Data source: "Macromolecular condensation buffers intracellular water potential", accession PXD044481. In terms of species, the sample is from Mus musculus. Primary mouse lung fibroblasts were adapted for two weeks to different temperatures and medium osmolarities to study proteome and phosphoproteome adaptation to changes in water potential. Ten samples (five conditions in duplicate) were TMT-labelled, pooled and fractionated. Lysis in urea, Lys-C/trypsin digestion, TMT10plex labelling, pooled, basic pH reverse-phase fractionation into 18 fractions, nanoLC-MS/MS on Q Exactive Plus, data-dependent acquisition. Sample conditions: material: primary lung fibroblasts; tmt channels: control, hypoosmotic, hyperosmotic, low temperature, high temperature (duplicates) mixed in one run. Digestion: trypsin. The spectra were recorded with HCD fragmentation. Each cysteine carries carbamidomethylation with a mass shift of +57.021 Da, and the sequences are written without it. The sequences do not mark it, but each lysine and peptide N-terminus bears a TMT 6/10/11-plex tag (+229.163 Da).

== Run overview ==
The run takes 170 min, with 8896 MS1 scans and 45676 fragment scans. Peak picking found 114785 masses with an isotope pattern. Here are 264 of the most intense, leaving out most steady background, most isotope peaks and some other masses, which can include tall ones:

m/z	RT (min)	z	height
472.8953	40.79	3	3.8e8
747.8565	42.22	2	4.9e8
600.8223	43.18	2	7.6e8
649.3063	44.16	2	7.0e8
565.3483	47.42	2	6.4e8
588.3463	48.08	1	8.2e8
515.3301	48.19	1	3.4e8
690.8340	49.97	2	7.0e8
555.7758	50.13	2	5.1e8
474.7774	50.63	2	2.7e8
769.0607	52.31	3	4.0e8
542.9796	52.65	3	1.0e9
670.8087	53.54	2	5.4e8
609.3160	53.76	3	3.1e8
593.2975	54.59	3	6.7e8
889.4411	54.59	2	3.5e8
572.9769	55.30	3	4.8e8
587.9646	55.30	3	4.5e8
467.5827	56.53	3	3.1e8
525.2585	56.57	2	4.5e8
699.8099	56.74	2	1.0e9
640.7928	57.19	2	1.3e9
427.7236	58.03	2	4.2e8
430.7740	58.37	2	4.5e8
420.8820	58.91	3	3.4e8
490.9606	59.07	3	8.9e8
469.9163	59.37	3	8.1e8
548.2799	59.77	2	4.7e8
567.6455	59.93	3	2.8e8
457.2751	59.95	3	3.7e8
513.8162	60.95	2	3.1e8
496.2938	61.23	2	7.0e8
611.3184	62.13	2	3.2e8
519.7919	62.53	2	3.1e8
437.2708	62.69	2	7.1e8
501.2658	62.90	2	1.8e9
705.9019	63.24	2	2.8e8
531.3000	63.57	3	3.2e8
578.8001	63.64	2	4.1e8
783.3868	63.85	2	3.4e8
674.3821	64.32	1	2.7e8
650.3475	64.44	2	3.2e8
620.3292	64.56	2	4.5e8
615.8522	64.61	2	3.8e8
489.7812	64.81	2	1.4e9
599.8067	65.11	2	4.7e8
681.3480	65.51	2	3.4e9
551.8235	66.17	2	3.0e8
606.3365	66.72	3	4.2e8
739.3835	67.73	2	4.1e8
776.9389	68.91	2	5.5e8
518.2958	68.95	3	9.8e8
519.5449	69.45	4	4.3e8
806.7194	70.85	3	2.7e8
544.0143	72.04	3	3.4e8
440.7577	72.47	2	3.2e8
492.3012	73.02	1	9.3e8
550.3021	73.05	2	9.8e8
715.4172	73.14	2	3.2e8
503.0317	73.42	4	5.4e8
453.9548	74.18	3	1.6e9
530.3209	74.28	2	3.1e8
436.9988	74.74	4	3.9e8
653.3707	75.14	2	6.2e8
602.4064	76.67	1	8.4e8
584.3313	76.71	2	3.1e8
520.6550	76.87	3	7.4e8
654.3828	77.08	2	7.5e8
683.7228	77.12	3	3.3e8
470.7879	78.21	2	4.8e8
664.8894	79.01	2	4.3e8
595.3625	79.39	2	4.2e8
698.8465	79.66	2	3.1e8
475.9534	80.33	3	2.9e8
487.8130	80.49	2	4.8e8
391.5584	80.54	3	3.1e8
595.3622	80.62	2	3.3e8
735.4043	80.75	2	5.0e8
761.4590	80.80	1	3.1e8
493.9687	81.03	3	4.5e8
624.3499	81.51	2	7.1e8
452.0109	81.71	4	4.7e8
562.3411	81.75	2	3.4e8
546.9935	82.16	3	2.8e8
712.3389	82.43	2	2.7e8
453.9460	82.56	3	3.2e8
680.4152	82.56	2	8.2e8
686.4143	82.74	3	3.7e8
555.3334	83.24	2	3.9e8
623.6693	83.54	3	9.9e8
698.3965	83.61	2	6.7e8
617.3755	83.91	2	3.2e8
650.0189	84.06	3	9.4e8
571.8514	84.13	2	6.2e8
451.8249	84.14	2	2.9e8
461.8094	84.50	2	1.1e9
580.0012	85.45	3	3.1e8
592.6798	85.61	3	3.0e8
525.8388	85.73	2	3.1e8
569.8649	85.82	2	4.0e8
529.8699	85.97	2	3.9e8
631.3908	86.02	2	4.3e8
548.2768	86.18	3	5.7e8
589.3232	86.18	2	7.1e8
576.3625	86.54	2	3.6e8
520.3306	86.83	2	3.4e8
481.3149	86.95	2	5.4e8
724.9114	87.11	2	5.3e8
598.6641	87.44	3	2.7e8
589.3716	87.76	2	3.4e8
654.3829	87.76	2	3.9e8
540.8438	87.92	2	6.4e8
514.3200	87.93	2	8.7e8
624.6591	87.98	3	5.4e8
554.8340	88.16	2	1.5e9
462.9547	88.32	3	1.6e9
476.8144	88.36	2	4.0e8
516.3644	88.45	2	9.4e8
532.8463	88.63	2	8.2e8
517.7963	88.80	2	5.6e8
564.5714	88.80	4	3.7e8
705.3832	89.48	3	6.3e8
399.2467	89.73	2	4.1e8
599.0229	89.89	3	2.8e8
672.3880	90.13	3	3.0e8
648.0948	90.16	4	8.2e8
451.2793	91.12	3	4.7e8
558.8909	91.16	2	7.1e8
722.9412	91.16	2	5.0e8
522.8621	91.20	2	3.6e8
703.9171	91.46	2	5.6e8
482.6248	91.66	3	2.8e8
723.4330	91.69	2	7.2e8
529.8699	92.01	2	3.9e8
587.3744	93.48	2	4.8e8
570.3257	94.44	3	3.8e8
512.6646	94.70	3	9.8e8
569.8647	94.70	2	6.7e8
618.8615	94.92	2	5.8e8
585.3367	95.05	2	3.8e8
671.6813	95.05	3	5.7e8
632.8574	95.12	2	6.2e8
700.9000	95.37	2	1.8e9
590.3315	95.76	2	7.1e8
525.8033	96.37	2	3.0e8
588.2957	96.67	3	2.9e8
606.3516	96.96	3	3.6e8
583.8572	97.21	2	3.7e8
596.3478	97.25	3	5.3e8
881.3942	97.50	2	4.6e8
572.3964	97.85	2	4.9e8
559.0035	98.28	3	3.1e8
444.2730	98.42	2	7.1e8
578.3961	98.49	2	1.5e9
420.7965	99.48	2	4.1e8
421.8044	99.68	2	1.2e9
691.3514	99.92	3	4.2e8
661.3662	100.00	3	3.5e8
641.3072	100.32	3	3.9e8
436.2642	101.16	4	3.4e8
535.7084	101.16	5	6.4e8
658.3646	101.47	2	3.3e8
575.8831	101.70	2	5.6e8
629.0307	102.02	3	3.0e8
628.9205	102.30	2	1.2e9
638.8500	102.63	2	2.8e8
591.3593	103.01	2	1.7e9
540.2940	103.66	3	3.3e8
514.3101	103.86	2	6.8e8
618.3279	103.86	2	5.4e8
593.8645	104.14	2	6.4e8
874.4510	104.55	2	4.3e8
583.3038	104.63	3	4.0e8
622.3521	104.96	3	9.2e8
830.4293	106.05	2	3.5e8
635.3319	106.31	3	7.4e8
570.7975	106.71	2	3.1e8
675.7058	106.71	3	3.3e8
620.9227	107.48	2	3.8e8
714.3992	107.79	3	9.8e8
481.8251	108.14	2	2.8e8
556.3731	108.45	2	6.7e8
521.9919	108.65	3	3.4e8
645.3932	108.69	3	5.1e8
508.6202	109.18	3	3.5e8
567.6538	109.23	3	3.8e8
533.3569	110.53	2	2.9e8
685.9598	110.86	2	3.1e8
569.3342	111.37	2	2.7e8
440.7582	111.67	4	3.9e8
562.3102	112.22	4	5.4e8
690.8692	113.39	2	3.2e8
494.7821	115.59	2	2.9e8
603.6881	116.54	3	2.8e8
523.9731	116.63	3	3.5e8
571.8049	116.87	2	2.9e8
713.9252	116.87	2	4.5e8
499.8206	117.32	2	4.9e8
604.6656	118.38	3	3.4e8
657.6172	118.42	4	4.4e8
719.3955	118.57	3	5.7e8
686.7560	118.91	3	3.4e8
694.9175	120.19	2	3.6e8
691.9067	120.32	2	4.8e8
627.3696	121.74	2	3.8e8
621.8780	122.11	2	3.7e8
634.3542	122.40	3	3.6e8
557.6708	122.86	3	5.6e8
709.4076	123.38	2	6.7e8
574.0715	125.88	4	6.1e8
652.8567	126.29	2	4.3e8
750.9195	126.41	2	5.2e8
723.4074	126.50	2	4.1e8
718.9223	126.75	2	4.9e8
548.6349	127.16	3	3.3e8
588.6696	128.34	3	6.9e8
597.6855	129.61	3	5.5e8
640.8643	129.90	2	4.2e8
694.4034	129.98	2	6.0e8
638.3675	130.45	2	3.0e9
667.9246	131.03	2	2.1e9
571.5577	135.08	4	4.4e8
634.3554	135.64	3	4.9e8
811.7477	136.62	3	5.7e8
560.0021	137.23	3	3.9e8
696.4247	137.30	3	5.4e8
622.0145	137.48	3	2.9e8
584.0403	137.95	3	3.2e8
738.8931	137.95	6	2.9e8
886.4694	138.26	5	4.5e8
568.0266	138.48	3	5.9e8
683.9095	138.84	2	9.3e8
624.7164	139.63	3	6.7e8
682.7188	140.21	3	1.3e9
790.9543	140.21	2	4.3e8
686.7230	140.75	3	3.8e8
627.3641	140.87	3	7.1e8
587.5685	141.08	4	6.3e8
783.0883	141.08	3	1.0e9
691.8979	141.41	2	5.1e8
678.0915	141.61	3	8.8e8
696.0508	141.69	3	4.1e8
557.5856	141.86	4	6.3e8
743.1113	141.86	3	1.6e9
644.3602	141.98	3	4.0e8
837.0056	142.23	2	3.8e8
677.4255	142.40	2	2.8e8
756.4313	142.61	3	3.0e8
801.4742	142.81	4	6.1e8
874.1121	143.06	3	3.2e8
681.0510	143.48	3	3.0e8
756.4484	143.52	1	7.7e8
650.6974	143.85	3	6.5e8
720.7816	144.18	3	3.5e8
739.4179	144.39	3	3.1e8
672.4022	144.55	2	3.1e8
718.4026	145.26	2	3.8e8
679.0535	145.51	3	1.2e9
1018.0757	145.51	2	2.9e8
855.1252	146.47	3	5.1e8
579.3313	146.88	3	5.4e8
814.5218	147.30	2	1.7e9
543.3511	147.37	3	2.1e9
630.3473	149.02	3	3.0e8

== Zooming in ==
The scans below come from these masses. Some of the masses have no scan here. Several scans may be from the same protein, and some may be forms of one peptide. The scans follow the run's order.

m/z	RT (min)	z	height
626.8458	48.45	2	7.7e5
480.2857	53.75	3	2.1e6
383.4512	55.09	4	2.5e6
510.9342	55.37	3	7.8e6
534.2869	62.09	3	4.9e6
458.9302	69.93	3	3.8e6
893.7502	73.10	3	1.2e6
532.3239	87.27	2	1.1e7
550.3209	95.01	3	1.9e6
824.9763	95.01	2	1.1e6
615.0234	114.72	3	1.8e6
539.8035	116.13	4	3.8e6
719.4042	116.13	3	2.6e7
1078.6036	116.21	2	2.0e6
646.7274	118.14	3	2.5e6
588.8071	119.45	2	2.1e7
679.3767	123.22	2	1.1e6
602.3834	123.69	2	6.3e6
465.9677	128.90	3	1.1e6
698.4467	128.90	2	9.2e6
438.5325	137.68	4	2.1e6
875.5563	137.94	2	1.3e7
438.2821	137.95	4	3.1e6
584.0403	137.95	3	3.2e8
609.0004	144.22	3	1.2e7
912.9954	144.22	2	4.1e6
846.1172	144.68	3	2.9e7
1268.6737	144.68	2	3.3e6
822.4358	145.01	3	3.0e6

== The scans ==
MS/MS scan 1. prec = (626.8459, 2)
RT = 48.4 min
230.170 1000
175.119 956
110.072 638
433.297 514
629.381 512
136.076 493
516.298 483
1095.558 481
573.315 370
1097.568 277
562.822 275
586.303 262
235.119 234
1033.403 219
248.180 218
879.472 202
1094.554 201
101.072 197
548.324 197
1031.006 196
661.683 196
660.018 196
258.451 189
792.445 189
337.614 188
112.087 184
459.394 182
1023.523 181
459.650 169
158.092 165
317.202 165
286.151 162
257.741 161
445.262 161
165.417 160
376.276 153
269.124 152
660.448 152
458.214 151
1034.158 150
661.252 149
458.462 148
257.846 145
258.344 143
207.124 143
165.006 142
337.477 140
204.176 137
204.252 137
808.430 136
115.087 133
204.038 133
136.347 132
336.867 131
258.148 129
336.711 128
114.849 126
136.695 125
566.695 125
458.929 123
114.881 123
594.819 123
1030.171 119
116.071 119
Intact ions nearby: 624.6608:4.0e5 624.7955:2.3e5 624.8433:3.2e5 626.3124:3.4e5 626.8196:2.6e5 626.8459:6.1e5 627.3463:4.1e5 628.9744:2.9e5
Peptide candidates:
* SQALYSAQR (prob. 99%)
What each peak is:
mz,ion
175.119,y1
808.430,y7
317.202,b1
445.262,b2
516.298,b3
629.381,b4
792.445,b5
879.472,b6
158.092,y1-NH3
286.151,y2-NH3
101.072,Imm-Q
112.087,Imm-R-NH3
136.076,Imm-Y
230.170,whole tag

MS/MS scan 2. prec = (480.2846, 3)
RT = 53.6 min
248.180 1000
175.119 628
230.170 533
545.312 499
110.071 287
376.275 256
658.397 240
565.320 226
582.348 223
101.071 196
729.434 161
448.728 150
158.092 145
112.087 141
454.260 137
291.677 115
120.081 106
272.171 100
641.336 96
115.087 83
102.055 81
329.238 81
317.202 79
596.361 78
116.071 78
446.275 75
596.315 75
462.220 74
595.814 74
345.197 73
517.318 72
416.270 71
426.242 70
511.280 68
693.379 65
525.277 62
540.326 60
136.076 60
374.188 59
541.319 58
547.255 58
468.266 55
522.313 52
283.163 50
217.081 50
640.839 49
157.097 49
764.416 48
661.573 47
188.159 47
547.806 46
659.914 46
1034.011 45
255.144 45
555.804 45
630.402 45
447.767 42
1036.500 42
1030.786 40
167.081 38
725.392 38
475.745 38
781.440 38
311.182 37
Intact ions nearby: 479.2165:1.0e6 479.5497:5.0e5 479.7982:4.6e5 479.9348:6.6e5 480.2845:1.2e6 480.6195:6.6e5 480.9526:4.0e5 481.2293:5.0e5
Peptide candidates:
* VSEIAQPGRPR (prob. 90%)
What each peak is:
mz,ion
175.119,y1
272.171,y2
582.348,y5
291.677,y5++
781.440,y7
447.767,y8++
555.804,y10++
329.238,b1
416.270,b2
545.312,b3
658.397,b4
729.434,b5
158.092,y1-NH3
255.144,y2-NH3
468.266,y4-NH3
565.320,y5-NH3
283.163,y5-NH3++
693.379,y6-NH3
764.416,y7-NH3
517.318,a3
630.402,a4
311.182,internal PGR
101.071,Imm-Q
102.055,Imm-E
112.087,Imm-R-NH3
230.170,whole tag

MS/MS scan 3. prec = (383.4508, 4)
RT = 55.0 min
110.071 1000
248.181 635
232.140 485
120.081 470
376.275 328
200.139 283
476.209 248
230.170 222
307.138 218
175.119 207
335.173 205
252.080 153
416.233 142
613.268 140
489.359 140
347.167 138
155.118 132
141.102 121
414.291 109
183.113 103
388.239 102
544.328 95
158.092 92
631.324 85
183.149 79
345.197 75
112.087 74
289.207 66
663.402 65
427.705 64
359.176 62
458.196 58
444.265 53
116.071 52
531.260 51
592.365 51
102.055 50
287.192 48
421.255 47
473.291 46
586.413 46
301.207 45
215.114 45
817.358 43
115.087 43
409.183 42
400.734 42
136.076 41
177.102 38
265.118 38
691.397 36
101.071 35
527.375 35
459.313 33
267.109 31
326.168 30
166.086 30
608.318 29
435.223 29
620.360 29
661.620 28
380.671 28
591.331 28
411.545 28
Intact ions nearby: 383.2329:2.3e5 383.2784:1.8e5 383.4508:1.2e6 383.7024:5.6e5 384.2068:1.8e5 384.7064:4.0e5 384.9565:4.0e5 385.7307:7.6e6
Peptide candidates:
* NIASVGFHEDGR (prob. 98%)
What each peak is:
mz,ion
175.119,y1
232.140,y2
347.167,y3
476.209,y4
613.268,y5
307.138,y5++
380.671,y6++
817.358,y7
409.183,y7++
158.092,y1-NH3
215.114,y2-NH3
458.196,y4-H2O
267.109,internal HE
102.055,Imm-E
110.071,Imm-H
112.087,Imm-R-NH3
120.081,Imm-F
230.170,whole tag

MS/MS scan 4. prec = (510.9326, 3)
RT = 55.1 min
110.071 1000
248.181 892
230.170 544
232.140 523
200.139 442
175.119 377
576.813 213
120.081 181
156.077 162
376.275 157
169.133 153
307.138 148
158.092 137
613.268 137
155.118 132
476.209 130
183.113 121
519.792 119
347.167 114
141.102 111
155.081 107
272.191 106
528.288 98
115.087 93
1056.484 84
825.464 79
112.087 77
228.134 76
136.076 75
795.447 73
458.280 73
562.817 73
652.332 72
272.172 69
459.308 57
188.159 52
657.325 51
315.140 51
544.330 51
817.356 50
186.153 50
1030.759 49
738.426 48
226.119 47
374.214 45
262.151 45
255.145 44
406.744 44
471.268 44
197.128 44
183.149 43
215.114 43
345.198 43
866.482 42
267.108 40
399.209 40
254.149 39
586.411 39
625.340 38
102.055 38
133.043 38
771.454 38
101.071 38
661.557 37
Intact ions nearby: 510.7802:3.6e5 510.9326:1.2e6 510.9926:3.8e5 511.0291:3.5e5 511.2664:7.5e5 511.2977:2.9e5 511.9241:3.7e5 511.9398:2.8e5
The same neutral mass as scan 3, at another charge and at about the same time. Recurring here: that scan's y1, y2, y3, y4, y5, y5++ and y7.
Peptide candidates:
* NIASVGFHEDGR (prob. 98%)
What each peak is:
mz,ion
175.119,y1
232.140,y2
347.167,y3
476.209,y4
613.268,y5
307.138,y5++
817.356,y7
771.454,b6
158.092,y1-NH3
215.114,y2-NH3
1056.484,y10-H2O
102.055,Imm-E
110.071,Imm-H
112.087,Imm-R-NH3
120.081,Imm-F
230.170,whole tag

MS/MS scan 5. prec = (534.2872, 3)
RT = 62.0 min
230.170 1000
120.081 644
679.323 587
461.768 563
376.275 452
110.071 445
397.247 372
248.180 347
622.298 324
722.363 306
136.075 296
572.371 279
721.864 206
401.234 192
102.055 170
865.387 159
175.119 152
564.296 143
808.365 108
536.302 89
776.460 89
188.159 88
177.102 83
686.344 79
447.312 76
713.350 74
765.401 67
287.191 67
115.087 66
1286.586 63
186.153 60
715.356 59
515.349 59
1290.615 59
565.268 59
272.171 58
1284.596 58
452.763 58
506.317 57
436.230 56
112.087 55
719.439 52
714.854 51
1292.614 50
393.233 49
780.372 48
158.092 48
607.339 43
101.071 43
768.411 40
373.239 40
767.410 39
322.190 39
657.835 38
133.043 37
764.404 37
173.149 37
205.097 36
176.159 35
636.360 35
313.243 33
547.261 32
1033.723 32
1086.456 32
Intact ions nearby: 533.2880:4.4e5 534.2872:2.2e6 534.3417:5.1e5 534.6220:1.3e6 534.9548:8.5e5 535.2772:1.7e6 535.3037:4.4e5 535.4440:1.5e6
Peptide candidates:
* GNYDEGFGRK (prob. 99%)
What each peak is:
mz,ion
376.275,y1
397.247,y5++
461.768,y6++
657.835,y9++
287.191,b1
401.234,b2
564.296,b3
679.323,b4
808.365,b5
865.387,b6
515.349,y2-NH3
572.371,y3-NH3
719.439,y4-NH3
776.460,y5-NH3
452.763,y6-H2O++
373.239,a2
536.302,a3
780.372,a5
177.102,internal GF-CO
205.097,internal GF
102.055,Imm-E
112.087,Imm-R-NH3
120.081,Imm-F
136.075,Imm-Y
230.170,whole tag

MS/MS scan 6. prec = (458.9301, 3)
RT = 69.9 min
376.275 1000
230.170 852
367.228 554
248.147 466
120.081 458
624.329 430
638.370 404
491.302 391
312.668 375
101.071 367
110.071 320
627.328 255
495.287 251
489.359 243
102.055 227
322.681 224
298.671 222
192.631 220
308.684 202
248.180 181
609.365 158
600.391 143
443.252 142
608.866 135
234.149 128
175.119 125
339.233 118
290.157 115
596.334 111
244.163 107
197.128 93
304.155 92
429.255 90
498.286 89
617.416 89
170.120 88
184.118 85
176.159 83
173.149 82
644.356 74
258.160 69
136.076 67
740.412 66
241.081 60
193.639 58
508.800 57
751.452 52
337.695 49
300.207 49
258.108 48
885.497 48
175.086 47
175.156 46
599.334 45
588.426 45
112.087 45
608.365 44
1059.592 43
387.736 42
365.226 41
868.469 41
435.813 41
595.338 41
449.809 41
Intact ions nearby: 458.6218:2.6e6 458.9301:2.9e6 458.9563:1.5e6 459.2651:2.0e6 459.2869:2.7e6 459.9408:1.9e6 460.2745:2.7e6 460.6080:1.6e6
Peptide candidates:
* HQEIFDK (prob. 99%)
What each peak is:
mz,ion
376.275,y1
491.302,y2
638.370,y3
751.452,y4
367.228,b1
184.118,b1++
495.287,b2
248.147,b2++
624.329,b3
312.668,b3++
304.155,b3-NH3++
339.233,a1
596.334,a3
258.108,internal QE
101.071,Imm-Q
102.055,Imm-E
110.071,Imm-H
120.081,Imm-F
230.170,whole tag

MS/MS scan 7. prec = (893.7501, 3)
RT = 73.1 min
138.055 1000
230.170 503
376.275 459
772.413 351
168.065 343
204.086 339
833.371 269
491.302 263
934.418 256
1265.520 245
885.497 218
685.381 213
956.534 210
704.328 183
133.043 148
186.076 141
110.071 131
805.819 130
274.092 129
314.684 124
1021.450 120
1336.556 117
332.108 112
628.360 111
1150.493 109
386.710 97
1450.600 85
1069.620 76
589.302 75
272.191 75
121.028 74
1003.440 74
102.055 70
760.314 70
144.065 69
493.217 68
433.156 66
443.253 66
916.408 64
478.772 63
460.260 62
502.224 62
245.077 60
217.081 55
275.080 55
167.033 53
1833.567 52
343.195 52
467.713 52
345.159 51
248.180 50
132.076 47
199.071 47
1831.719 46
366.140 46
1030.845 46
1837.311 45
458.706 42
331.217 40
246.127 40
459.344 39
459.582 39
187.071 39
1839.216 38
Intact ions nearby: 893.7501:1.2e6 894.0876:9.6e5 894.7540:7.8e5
Peptide candidates:
* TEEDETSEDANCLALSGHDK (prob. 99%)
What each peak is:
mz,ion
376.275,y1
491.302,y2
628.360,y3
314.684,y3++
685.381,y4
343.195,y4++
772.413,y5
386.710,y5++
885.497,y6
443.253,y6++
956.534,y7
478.772,y7++
1069.620,y8
331.217,b1
460.260,b2
589.302,b3
704.328,b4
833.371,b5
934.418,b6
1021.450,b7
1150.493,b8
1265.520,b9
1336.556,b10
1450.600,b11
916.408,b6-H2O
1003.440,b7-H2O
187.071,internal DA
199.071,internal SE-H2O
217.081,internal SE
245.077,internal ED
275.080,internal NC
332.108,internal SED
345.159,internal CLA
433.156,internal DETS
102.055,Imm-E
110.071,Imm-H
133.043,Imm-C(cam)
230.170,whole tag

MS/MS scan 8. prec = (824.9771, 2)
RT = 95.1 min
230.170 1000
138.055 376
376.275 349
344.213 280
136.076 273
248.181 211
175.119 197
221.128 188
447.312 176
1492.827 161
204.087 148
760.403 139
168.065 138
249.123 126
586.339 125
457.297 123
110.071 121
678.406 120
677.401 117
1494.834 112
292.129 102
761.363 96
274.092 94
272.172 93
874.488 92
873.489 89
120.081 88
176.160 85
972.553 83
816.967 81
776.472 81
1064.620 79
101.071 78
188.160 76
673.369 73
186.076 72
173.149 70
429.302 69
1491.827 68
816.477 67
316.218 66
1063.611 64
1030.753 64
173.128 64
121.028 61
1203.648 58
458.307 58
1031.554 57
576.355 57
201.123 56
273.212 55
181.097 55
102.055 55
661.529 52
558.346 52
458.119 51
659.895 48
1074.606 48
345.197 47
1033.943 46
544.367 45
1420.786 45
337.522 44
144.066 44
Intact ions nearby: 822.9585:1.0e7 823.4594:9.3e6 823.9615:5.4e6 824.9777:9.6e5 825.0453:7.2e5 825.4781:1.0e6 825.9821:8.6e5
Peptide candidates:
* NLESSIVTEAK (prob. 99%)
What each peak is:
mz,ion
376.275,y1
447.312,y2
576.355,y3
677.401,y4
776.472,y5
1063.611,y8
344.213,b1
457.297,b2
586.339,b3
673.369,b4
760.403,b5
873.489,b6
972.553,b7
316.218,a1
429.302,a2
558.346,a3
102.055,Imm-E
230.170,whole tag
874.488,b6 isotope
1064.620,y8 isotope

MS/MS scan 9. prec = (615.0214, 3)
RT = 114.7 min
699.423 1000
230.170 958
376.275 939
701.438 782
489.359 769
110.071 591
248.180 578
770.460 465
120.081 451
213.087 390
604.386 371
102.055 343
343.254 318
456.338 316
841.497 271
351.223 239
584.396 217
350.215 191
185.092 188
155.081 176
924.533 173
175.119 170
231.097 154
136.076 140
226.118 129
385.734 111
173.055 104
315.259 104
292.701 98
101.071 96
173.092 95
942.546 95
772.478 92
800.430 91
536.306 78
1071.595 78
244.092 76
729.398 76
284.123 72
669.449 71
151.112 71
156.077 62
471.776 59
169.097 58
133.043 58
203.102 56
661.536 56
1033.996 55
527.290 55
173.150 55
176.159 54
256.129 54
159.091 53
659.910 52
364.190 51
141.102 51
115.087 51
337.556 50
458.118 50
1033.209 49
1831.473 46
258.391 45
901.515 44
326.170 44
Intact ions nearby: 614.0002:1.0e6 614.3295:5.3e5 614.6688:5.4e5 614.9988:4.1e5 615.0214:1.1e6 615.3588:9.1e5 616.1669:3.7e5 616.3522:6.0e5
Peptide candidates:
* ILQDAATEAPDIK (prob. 99%)
What each peak is:
mz,ion
376.275,y1
489.359,y2
604.386,y3
701.438,y4
351.223,y4++
772.478,y5
901.515,y6
343.254,b1
456.338,b2
584.396,b3
699.423,b4
770.460,b5
841.497,b6
942.546,b7
1071.595,b8
924.533,b7-H2O
315.259,a1
141.102,internal AP-CO
155.081,internal AT-H2O
169.097,internal AP
173.092,internal AT
185.092,internal PD-CO
203.102,internal TE-CO
213.087,internal PD
231.097,internal TE
244.092,internal QD
284.123,internal APD
326.170,internal PDI
101.071,Imm-Q
102.055,Imm-E
230.170,whole tag

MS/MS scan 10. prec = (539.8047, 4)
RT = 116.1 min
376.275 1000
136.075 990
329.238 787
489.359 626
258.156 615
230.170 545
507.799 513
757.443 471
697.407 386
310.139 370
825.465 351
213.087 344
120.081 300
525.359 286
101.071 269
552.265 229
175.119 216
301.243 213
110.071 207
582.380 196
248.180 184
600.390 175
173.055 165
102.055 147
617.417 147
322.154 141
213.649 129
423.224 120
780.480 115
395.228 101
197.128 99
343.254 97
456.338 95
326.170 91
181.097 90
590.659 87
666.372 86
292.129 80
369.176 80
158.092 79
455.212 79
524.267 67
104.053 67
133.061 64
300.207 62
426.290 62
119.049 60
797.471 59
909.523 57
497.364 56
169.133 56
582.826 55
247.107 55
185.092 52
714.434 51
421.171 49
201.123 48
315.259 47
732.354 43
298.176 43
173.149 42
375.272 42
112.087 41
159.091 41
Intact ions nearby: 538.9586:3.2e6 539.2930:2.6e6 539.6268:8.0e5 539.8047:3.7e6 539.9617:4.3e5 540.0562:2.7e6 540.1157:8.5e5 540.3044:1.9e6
Peptide candidates:
* VPVGDQPPDIEYQIK (prob. 99%)
What each peak is:
mz,ion
376.275,y1
489.359,y2
617.417,y3
780.480,y4
909.523,y5
666.372,y9++
329.238,b1
426.290,b2
525.359,b3
582.380,b4
697.407,b5
825.465,b6
600.390,y3-NH3
301.243,a1
497.364,a3
797.471,a6
169.133,internal PV-CO
173.055,internal GD
185.092,internal PD-CO
197.128,internal PV
213.087,internal PD
292.129,internal YQ
310.139,internal PPD
326.170,internal PDI
369.176,internal PVGD
421.171,internal EYQ
423.224,internal PPDI
455.212,internal PDIE
552.265,internal PPDIE
101.071,Imm-Q
102.055,Imm-E
136.075,Imm-Y
230.170,whole tag

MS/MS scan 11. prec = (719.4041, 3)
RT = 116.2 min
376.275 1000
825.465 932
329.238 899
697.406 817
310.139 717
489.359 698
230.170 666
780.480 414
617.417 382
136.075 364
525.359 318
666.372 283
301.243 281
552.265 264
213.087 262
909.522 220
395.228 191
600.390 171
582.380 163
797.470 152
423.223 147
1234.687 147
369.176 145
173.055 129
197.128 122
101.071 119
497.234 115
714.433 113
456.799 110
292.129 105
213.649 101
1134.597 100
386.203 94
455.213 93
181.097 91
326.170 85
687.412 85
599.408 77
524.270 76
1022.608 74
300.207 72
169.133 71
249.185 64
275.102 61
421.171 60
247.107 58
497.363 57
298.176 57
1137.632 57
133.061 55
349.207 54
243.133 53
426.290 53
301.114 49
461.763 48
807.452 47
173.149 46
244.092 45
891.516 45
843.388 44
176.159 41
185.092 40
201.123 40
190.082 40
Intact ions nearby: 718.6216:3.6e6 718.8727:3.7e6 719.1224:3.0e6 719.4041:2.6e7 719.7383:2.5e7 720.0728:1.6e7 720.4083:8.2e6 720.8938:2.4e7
Same neutral mass as scan 10, at another charge and at about the same time. Recurring here: that scan's b5, b6, y1, y2, y3, y4, y5 and y9++.
Peptide candidates:
* VPVGDQPPDIEYQIK (prob. 99%)
What each peak is:
mz,ion
376.275,y1
489.359,y2
617.417,y3
780.480,y4
909.522,y5
1022.608,y6
1137.632,y7
1234.687,y8
666.372,y9++
329.238,b1
426.290,b2
525.359,b3
582.380,b4
697.406,b5
825.465,b6
1134.597,b9
599.408,y3-H2O
600.390,y3-NH3
891.516,y5-H2O
807.452,b6-H2O
301.243,a1
497.363,a3
797.470,a6
169.133,internal PV-CO
173.055,internal GD
185.092,internal PD-CO
197.128,internal PV
213.087,internal PD
243.133,internal IE
244.092,internal DQ
292.129,internal YQ
301.114,internal GDQ
310.139,internal PPD
326.170,internal PDI
369.176,internal PVGD
421.171,internal EYQ
423.223,internal PPDI
455.213,internal PDIE
497.234,internal PVGDQ
552.265,internal PPDIE
101.071,Imm-Q
136.075,Imm-Y
230.170,whole tag

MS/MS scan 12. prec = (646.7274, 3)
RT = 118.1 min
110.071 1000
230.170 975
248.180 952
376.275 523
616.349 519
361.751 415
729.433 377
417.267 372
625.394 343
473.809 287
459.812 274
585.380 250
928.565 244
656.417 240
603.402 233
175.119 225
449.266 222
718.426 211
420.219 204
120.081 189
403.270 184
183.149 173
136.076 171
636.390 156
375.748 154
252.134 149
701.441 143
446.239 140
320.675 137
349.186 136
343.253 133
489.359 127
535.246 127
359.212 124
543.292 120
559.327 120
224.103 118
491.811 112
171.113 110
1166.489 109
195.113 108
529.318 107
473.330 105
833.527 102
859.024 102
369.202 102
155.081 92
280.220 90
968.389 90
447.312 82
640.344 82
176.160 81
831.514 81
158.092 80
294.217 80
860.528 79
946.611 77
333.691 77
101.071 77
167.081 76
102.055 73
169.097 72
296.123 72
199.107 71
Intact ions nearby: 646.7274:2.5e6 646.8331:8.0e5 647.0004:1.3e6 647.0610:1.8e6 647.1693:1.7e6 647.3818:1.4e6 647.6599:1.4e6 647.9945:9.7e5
Peptide candidates:
* KYM[Oxidation]LPLDNLK (prob. 99%)
What each peak is:
mz,ion
376.275,y1
489.359,y2
603.402,y3
718.426,y4
831.514,y5
928.565,y6
294.217,b1++
375.748,b2++
449.266,b3++
833.527,b3-CH4SO
946.611,b4-CH4SO
625.394,prec-CH4SO+++
136.076,Imm-Y
230.170,whole tag

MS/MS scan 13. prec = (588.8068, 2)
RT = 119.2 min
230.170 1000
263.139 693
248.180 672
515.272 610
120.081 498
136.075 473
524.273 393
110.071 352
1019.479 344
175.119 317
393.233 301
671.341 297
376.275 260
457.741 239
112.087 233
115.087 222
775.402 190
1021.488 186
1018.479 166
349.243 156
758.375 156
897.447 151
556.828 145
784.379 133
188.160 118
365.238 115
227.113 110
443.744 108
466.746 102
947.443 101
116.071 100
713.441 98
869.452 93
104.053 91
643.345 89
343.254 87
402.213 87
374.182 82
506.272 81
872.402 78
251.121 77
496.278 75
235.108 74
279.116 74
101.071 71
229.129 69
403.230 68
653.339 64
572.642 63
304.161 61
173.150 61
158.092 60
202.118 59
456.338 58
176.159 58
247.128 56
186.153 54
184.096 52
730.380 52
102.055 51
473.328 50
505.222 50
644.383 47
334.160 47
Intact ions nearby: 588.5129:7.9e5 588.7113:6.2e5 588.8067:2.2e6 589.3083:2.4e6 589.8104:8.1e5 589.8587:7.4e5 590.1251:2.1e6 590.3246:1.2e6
Peptide candidates:
* YMFSRPF (prob. 95%)
What each peak is:
mz,ion
263.139,y2
506.272,y4
653.339,y5
784.379,y6
393.233,b1
524.273,b2
671.341,b3
758.375,b4
457.741,b5++
402.213,y3-NH3
897.447,b5-NH3
365.238,a1
496.278,a2
643.345,a3
730.380,a4
104.053,Imm-M
112.087,Imm-R-NH3
120.081,Imm-F
136.075,Imm-Y
230.170,whole tag

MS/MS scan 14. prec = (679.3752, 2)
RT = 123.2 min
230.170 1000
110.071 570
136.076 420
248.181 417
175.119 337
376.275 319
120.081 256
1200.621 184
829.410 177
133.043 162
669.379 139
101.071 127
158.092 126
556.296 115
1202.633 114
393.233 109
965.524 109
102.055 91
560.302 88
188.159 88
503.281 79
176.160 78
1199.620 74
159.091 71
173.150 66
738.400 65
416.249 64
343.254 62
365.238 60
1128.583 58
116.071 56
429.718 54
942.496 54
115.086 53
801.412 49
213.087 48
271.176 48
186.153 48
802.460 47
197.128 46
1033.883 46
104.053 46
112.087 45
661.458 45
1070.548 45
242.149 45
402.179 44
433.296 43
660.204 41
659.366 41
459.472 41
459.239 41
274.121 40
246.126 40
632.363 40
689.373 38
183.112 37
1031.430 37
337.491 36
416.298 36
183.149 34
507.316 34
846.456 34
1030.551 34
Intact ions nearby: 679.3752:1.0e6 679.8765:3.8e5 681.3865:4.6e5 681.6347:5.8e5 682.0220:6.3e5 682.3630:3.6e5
Peptide candidates:
* YYLCLQLR (prob. 99%)
What each peak is:
mz,ion
175.119,y1
689.373,y5
802.460,y6
965.524,y7
393.233,b1
556.296,b2
669.379,b3
829.410,b4
942.496,b5
1070.548,b6
158.092,y1-NH3
271.176,y2-NH3
365.238,a1
801.412,a4
402.179,internal CLQ
101.071,Imm-Q
112.087,Imm-R-NH3
133.043,Imm-C(cam)
136.076,Imm-Y
230.170,whole tag

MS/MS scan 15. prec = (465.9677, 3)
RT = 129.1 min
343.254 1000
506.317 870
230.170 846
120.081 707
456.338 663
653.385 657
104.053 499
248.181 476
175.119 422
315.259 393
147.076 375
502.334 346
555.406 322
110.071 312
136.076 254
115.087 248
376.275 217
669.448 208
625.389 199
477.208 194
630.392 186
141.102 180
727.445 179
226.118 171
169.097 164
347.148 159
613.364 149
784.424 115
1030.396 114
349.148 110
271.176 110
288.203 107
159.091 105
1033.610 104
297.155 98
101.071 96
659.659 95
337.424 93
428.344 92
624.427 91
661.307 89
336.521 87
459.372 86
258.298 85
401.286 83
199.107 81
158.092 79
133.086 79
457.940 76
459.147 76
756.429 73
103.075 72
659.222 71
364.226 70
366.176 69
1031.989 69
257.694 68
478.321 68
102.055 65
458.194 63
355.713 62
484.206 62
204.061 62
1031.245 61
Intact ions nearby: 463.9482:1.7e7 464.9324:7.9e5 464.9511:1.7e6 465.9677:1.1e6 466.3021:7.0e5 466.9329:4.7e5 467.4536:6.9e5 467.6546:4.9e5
Peptide candidates:
* IIVNPQTILR (prob. 99%)
What each peak is:
mz,ion
175.119,y1
288.203,y2
401.286,y3
502.334,y4
630.392,y5
727.445,y6
364.226,y6++
343.254,b1
456.338,b2
555.406,b3
669.448,b4
158.092,y1-NH3
271.176,y2-NH3
613.364,y5-NH3
355.713,y6-NH3++
315.259,a1
428.344,a2
101.071,Imm-Q
230.170,whole tag

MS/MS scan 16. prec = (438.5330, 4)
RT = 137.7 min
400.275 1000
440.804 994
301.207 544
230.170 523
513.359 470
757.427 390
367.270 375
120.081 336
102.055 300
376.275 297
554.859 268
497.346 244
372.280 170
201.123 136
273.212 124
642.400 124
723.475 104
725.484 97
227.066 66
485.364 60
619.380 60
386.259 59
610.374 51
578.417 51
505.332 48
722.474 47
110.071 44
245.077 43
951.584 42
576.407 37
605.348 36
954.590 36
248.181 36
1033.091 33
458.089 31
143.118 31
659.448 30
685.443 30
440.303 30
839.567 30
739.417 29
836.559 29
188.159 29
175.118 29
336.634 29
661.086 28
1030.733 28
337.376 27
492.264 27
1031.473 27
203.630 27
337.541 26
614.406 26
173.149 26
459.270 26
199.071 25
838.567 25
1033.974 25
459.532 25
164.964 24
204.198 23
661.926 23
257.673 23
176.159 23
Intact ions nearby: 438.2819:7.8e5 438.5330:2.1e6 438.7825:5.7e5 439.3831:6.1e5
Peptide candidates:
* AVLEDIFKK as its M+1 isotope (prob. 99%)
What each peak is:
mz,ion
376.275,y1
367.270,y2++
440.804,y3++
497.346,y4++
554.859,y5++
619.380,y6++
301.207,b1
400.275,b2
513.359,b3
642.400,b4
757.427,b5
610.374,y6-H2O++
739.417,b5-H2O
273.212,a1
372.280,a2
485.364,a3
614.406,a4
227.066,internal ED-H2O
245.077,internal ED
505.332,internal FK
102.055,Imm-E
120.081,Imm-F
230.170,whole tag

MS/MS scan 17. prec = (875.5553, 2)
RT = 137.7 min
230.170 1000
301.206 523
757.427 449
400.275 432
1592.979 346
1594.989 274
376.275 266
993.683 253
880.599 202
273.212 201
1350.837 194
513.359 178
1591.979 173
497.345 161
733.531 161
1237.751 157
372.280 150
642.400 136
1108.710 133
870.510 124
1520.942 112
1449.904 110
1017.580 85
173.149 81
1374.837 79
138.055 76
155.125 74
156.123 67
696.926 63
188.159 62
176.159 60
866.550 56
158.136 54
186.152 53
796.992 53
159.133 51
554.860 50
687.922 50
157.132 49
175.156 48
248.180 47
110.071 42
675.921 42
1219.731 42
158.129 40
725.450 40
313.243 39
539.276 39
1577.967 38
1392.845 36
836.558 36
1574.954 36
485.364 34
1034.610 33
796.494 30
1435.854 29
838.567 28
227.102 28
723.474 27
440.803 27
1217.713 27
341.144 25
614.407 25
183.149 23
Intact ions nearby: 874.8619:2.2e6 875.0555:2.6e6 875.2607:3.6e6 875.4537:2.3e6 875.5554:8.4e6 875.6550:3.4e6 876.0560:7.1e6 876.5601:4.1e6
Peptide candidates:
* AVLEDIFKK (prob. 99%)
What each peak is:
mz,ion
376.275,y1
733.531,y2
880.599,y3
993.683,y4
497.345,y4++
1108.710,y5
554.860,y5++
1237.751,y6
1350.837,y7
675.921,y7++
1449.904,y8
725.450,y8++
301.206,b1
400.275,b2
513.359,b3
642.400,b4
757.427,b5
870.510,b6
1017.580,b7
1374.837,b8
687.922,b8++
1219.731,y6-H2O
273.212,a1
372.280,a2
485.364,a3
614.407,a4
866.550,prec-H2O++
230.170,whole tag

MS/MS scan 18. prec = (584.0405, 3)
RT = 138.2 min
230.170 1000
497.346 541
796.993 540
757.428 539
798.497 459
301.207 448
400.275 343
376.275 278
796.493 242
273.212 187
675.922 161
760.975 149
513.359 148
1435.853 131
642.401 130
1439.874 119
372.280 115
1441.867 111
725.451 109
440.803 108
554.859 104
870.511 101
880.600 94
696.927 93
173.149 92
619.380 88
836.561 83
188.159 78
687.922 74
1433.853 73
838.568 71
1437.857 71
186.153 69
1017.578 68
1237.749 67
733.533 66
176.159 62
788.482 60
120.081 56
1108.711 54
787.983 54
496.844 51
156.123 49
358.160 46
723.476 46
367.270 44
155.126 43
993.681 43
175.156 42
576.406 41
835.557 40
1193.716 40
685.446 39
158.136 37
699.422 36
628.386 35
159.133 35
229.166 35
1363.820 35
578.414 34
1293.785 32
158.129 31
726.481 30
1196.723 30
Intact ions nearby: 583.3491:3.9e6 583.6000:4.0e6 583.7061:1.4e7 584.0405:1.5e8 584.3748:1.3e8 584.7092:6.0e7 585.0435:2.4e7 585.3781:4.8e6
Same neutral mass as scan 17, at another charge and at about the same time. Recurring here: that scan's y3, y4, y4++, y5, y5++, y6, y7++ and y8++.
Peptide candidates:
* AVLEDIFKK (prob. 99%)
What each peak is:
mz,ion
376.275,y1
733.533,y2
367.270,y2++
880.600,y3
440.803,y3++
993.681,y4
497.346,y4++
1108.711,y5
554.859,y5++
1237.749,y6
619.380,y6++
675.922,y7++
725.451,y8++
301.207,b1
400.275,b2
513.359,b3
642.401,b4
757.428,b5
870.511,b6
1017.578,b7
687.922,b8++
273.212,a1
372.280,a2
358.160,internal LED
120.081,Imm-F
230.170,whole tag

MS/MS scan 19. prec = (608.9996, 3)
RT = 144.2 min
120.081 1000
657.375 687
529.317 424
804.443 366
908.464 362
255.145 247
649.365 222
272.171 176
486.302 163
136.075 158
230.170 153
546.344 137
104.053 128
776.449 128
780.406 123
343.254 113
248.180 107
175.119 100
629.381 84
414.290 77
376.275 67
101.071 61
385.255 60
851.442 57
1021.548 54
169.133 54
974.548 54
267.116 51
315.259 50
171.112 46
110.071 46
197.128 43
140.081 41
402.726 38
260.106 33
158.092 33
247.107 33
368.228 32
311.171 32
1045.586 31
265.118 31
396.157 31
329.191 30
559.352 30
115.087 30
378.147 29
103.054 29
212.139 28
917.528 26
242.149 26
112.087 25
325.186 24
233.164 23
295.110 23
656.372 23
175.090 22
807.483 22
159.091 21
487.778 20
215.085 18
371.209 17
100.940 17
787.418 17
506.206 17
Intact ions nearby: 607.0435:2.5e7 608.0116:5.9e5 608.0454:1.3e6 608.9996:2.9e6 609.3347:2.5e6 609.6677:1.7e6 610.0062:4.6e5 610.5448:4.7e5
Peptide candidates:
* IADQFLGAMYTLPR (prob. 99%)
What each peak is:
mz,ion
175.119,y1
272.171,y2
385.255,y3
486.302,y4
649.365,y5
325.186,y5++
780.406,y6
851.442,y7
908.464,y8
1021.548,y9
343.254,b1
414.290,b2
529.317,b3
657.375,b4
804.443,b5
917.528,b6
974.548,b7
1045.586,b8
158.092,y1-NH3
255.145,y2-NH3
368.228,y3-NH3
787.418,b5-NH3
315.259,a1
629.381,a4
776.449,a5
171.112,internal LG
242.149,internal LGA
247.107,internal YT-H2O
260.106,internal GAM
265.118,internal YT
267.116,internal MY-CO
295.110,internal MY
378.147,internal MYT-H2O
396.157,internal MYT
101.071,Imm-Q
104.053,Imm-M
112.087,Imm-R-NH3
120.081,Imm-F
136.075,Imm-Y
230.170,whole tag

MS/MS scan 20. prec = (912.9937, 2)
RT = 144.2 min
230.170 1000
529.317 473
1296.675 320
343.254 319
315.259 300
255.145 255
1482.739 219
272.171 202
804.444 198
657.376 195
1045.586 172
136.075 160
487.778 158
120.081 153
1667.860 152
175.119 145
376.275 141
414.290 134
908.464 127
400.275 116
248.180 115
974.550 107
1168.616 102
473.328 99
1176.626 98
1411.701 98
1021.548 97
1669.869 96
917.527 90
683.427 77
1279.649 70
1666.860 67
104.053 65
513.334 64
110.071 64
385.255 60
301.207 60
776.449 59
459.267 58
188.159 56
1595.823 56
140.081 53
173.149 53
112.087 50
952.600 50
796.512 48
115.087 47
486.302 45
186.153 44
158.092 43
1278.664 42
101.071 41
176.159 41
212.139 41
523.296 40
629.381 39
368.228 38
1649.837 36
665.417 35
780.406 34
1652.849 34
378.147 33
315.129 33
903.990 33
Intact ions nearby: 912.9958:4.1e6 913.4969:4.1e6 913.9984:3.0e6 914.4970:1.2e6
Same neutral mass as scan 19, in a different charge state and at about the same time. Shared peaks include scan 19's b8, y1, y2, y3, y4, y6, y8 and y9.
Peptide candidates:
* IADQFLGAMYTLPR (prob. 99%)
What each peak is:
mz,ion
175.119,y1
272.171,y2
385.255,y3
486.302,y4
780.406,y6
908.464,y8
1021.548,y9
1168.616,y10
1296.675,y11
1411.701,y12
1482.739,y13
343.254,b1
414.290,b2
529.317,b3
657.376,b4
804.444,b5
917.527,b6
974.550,b7
1045.586,b8
1176.626,b9
158.092,y1-NH3
255.145,y2-NH3
368.228,y3-NH3
1278.664,y11-H2O
1279.649,y11-NH3
315.259,a1
629.381,a4
776.449,a5
903.990,prec-H2O++
315.129,internal ADQ
101.071,Imm-Q
104.053,Imm-M
112.087,Imm-R-NH3
120.081,Imm-F
136.075,Imm-Y
230.170,whole tag

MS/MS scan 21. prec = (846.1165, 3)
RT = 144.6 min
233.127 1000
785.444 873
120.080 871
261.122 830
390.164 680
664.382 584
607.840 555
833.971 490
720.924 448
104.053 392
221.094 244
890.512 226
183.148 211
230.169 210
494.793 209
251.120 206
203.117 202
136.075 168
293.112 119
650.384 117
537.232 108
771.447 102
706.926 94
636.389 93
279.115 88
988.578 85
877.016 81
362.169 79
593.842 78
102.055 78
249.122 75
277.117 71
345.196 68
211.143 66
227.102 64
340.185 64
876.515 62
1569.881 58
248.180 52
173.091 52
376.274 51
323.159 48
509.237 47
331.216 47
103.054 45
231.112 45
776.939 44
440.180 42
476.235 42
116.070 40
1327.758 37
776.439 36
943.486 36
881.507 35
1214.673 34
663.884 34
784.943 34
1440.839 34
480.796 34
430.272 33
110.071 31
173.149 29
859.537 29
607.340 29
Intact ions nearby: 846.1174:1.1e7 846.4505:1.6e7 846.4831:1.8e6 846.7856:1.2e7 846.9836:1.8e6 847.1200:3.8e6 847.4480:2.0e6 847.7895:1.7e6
Peptide candidates:
* TNGKEPELLEPIPYEFMA (prob. 99%)
What each peak is:
mz,ion
221.094,y2
331.216,b1
859.537,b4
430.272,b4++
988.578,b5
494.793,b5++
1214.673,b7
607.840,b7++
1327.758,b8
664.382,b8++
1440.839,b9
720.924,b9++
1569.881,b10
785.444,b10++
833.971,b11++
890.512,b12++
776.439,b10-H2O++
776.939,b10-NH3++
881.507,b12-H2O++
183.148,internal PI-CO
211.143,internal PI
227.102,internal EP
233.127,internal PY-CO
249.122,internal EF-CO
251.120,internal FM-CO
261.122,internal PY
277.117,internal EF
279.115,internal FM
293.112,internal YE
340.185,internal PEL
390.164,internal PYE
440.180,internal YEF
537.232,internal PYEF
102.055,Imm-E
104.053,Imm-M
120.080,Imm-F
136.075,Imm-Y
230.169,whole tag

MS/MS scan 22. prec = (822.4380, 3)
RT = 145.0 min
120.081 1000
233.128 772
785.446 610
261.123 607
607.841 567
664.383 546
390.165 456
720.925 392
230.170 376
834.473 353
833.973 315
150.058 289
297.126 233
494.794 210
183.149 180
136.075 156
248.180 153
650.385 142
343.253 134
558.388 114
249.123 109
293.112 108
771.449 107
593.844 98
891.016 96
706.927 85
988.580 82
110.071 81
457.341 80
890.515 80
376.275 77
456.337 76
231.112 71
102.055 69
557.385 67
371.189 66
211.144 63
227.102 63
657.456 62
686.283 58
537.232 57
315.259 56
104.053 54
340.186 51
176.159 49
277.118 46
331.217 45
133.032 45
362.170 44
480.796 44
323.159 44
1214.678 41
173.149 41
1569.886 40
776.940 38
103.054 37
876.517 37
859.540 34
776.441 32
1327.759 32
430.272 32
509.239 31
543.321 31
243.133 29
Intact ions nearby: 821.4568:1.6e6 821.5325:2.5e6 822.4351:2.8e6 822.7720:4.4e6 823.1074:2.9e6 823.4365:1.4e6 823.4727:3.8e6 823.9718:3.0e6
Relative to scan 21, this peptide measures about 71.04 Da lighter. Shared peaks include scan 21's b7++, b8, b8++, b9++, b10, b10++, b11++ and b12++. Moved by the same mass: that scan's y2 to 150.058 (y1 here).
Peptide candidates:
* TNGKEPELLEPIPYEFM (prob. 99%)
What each peak is:
mz,ion
150.058,y1
297.126,y2
686.283,y5
331.217,b1
859.540,b4
430.272,b4++
988.580,b5
494.794,b5++
543.321,b6++
1214.678,b7
607.841,b7++
1327.759,b8
664.383,b8++
720.925,b9++
1569.886,b10
785.446,b10++
833.973,b11++
890.515,b12++
776.441,b10-H2O++
776.940,b10-NH3++
183.149,internal PI-CO
211.144,internal PI
227.102,internal EP
233.128,internal PY-CO
243.133,internal EL
249.123,internal EF-CO
261.123,internal PY
277.118,internal EF
293.112,internal YE
340.186,internal PEL
390.165,internal PYE
537.232,internal PYEF
102.055,Imm-E
104.053,Imm-M
120.081,Imm-F
136.075,Imm-Y
230.170,whole tag
834.473,b11++ isotope
891.016,b12++ isotope

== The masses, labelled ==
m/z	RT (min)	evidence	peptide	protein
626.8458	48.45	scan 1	SQALYSAQR	Bltp1
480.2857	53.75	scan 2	VSEIAQPGRPR	Bltp1
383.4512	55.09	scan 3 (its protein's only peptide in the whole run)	NIASVGFHEDGR	Mlst8 (rests on one peptide)
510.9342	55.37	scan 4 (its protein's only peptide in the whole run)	NIASVGFHEDGR	Mlst8 (rests on one peptide)
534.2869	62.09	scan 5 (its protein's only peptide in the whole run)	GNYDEGFGRK	Limd2 (rests on one peptide)
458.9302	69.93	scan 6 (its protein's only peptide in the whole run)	HQEIFDK	Dock1 (rests on one peptide)
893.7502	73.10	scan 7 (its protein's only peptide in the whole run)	TEEDETSEDANCLALSGHDK	Papola (rests on one peptide)
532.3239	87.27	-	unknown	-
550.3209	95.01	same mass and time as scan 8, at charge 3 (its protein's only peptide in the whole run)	NLESSIVTEAK	R3hcc1l (rests on one peptide)
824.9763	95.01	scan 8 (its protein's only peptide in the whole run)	NLESSIVTEAK	R3hcc1l (rests on one peptide)
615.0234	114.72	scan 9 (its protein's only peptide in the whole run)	ILQDAATEAPDIK	Pot1 (rests on one peptide)
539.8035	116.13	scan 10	VPVGDQPPDIEYQIK	Dnm2
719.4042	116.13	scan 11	VPVGDQPPDIEYQIK	Dnm2
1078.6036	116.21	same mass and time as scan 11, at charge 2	VPVGDQPPDIEYQIK	Dnm2
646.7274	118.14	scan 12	KYM[Oxidation]LPLDNLK	Dnm2 (or a close relative)
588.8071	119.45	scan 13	YMFSRPF	Rpl21
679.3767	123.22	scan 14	YYLCLQLR	Epb41l1 (or a close relative)
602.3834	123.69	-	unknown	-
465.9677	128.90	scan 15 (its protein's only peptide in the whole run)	IIVNPQTILR	Mrpl21 (rests on one peptide)
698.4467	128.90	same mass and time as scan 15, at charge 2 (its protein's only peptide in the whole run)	IIVNPQTILR	Mrpl21 (rests on one peptide)
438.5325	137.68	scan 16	AVLEDIFKK as its M+1 isotope	Fkbp7
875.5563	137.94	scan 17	AVLEDIFKK	Fkbp7
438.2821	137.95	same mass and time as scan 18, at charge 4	AVLEDIFKK	Fkbp7
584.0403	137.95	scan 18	AVLEDIFKK	Fkbp7
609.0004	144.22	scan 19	IADQFLGAMYTLPR	Kdm1a
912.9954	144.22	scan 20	IADQFLGAMYTLPR	Kdm1a
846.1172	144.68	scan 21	TNGKEPELLEPIPYEFMA	Rpl21
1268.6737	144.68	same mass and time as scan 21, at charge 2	TNGKEPELLEPIPYEFMA	Rpl21
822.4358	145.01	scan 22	TNGKEPELLEPIPYEFM	Rpl21

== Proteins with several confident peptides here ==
- Scans 1 and 2: 2 peptides of Bridge-like lipid transfer protein family member 1 (Bltp1, A2AAE1). These scans cover residues 368-378 and 2874-2882 of its 5005 residues.
- Scans 10, 11 and 12: 2 peptides of Dynamin-2 (Dnm2, P39054). These scans cover residues 143-157 and 562-571 of its 870 residues. 1 of the peptides could also come from a close relative.
- Scans 13, 21 and 22: 3 peptides of Large ribosomal subunit protein eL21 (Rpl21, O09167). These scans cover residues 13-19 and 143-160 of its 160 residues.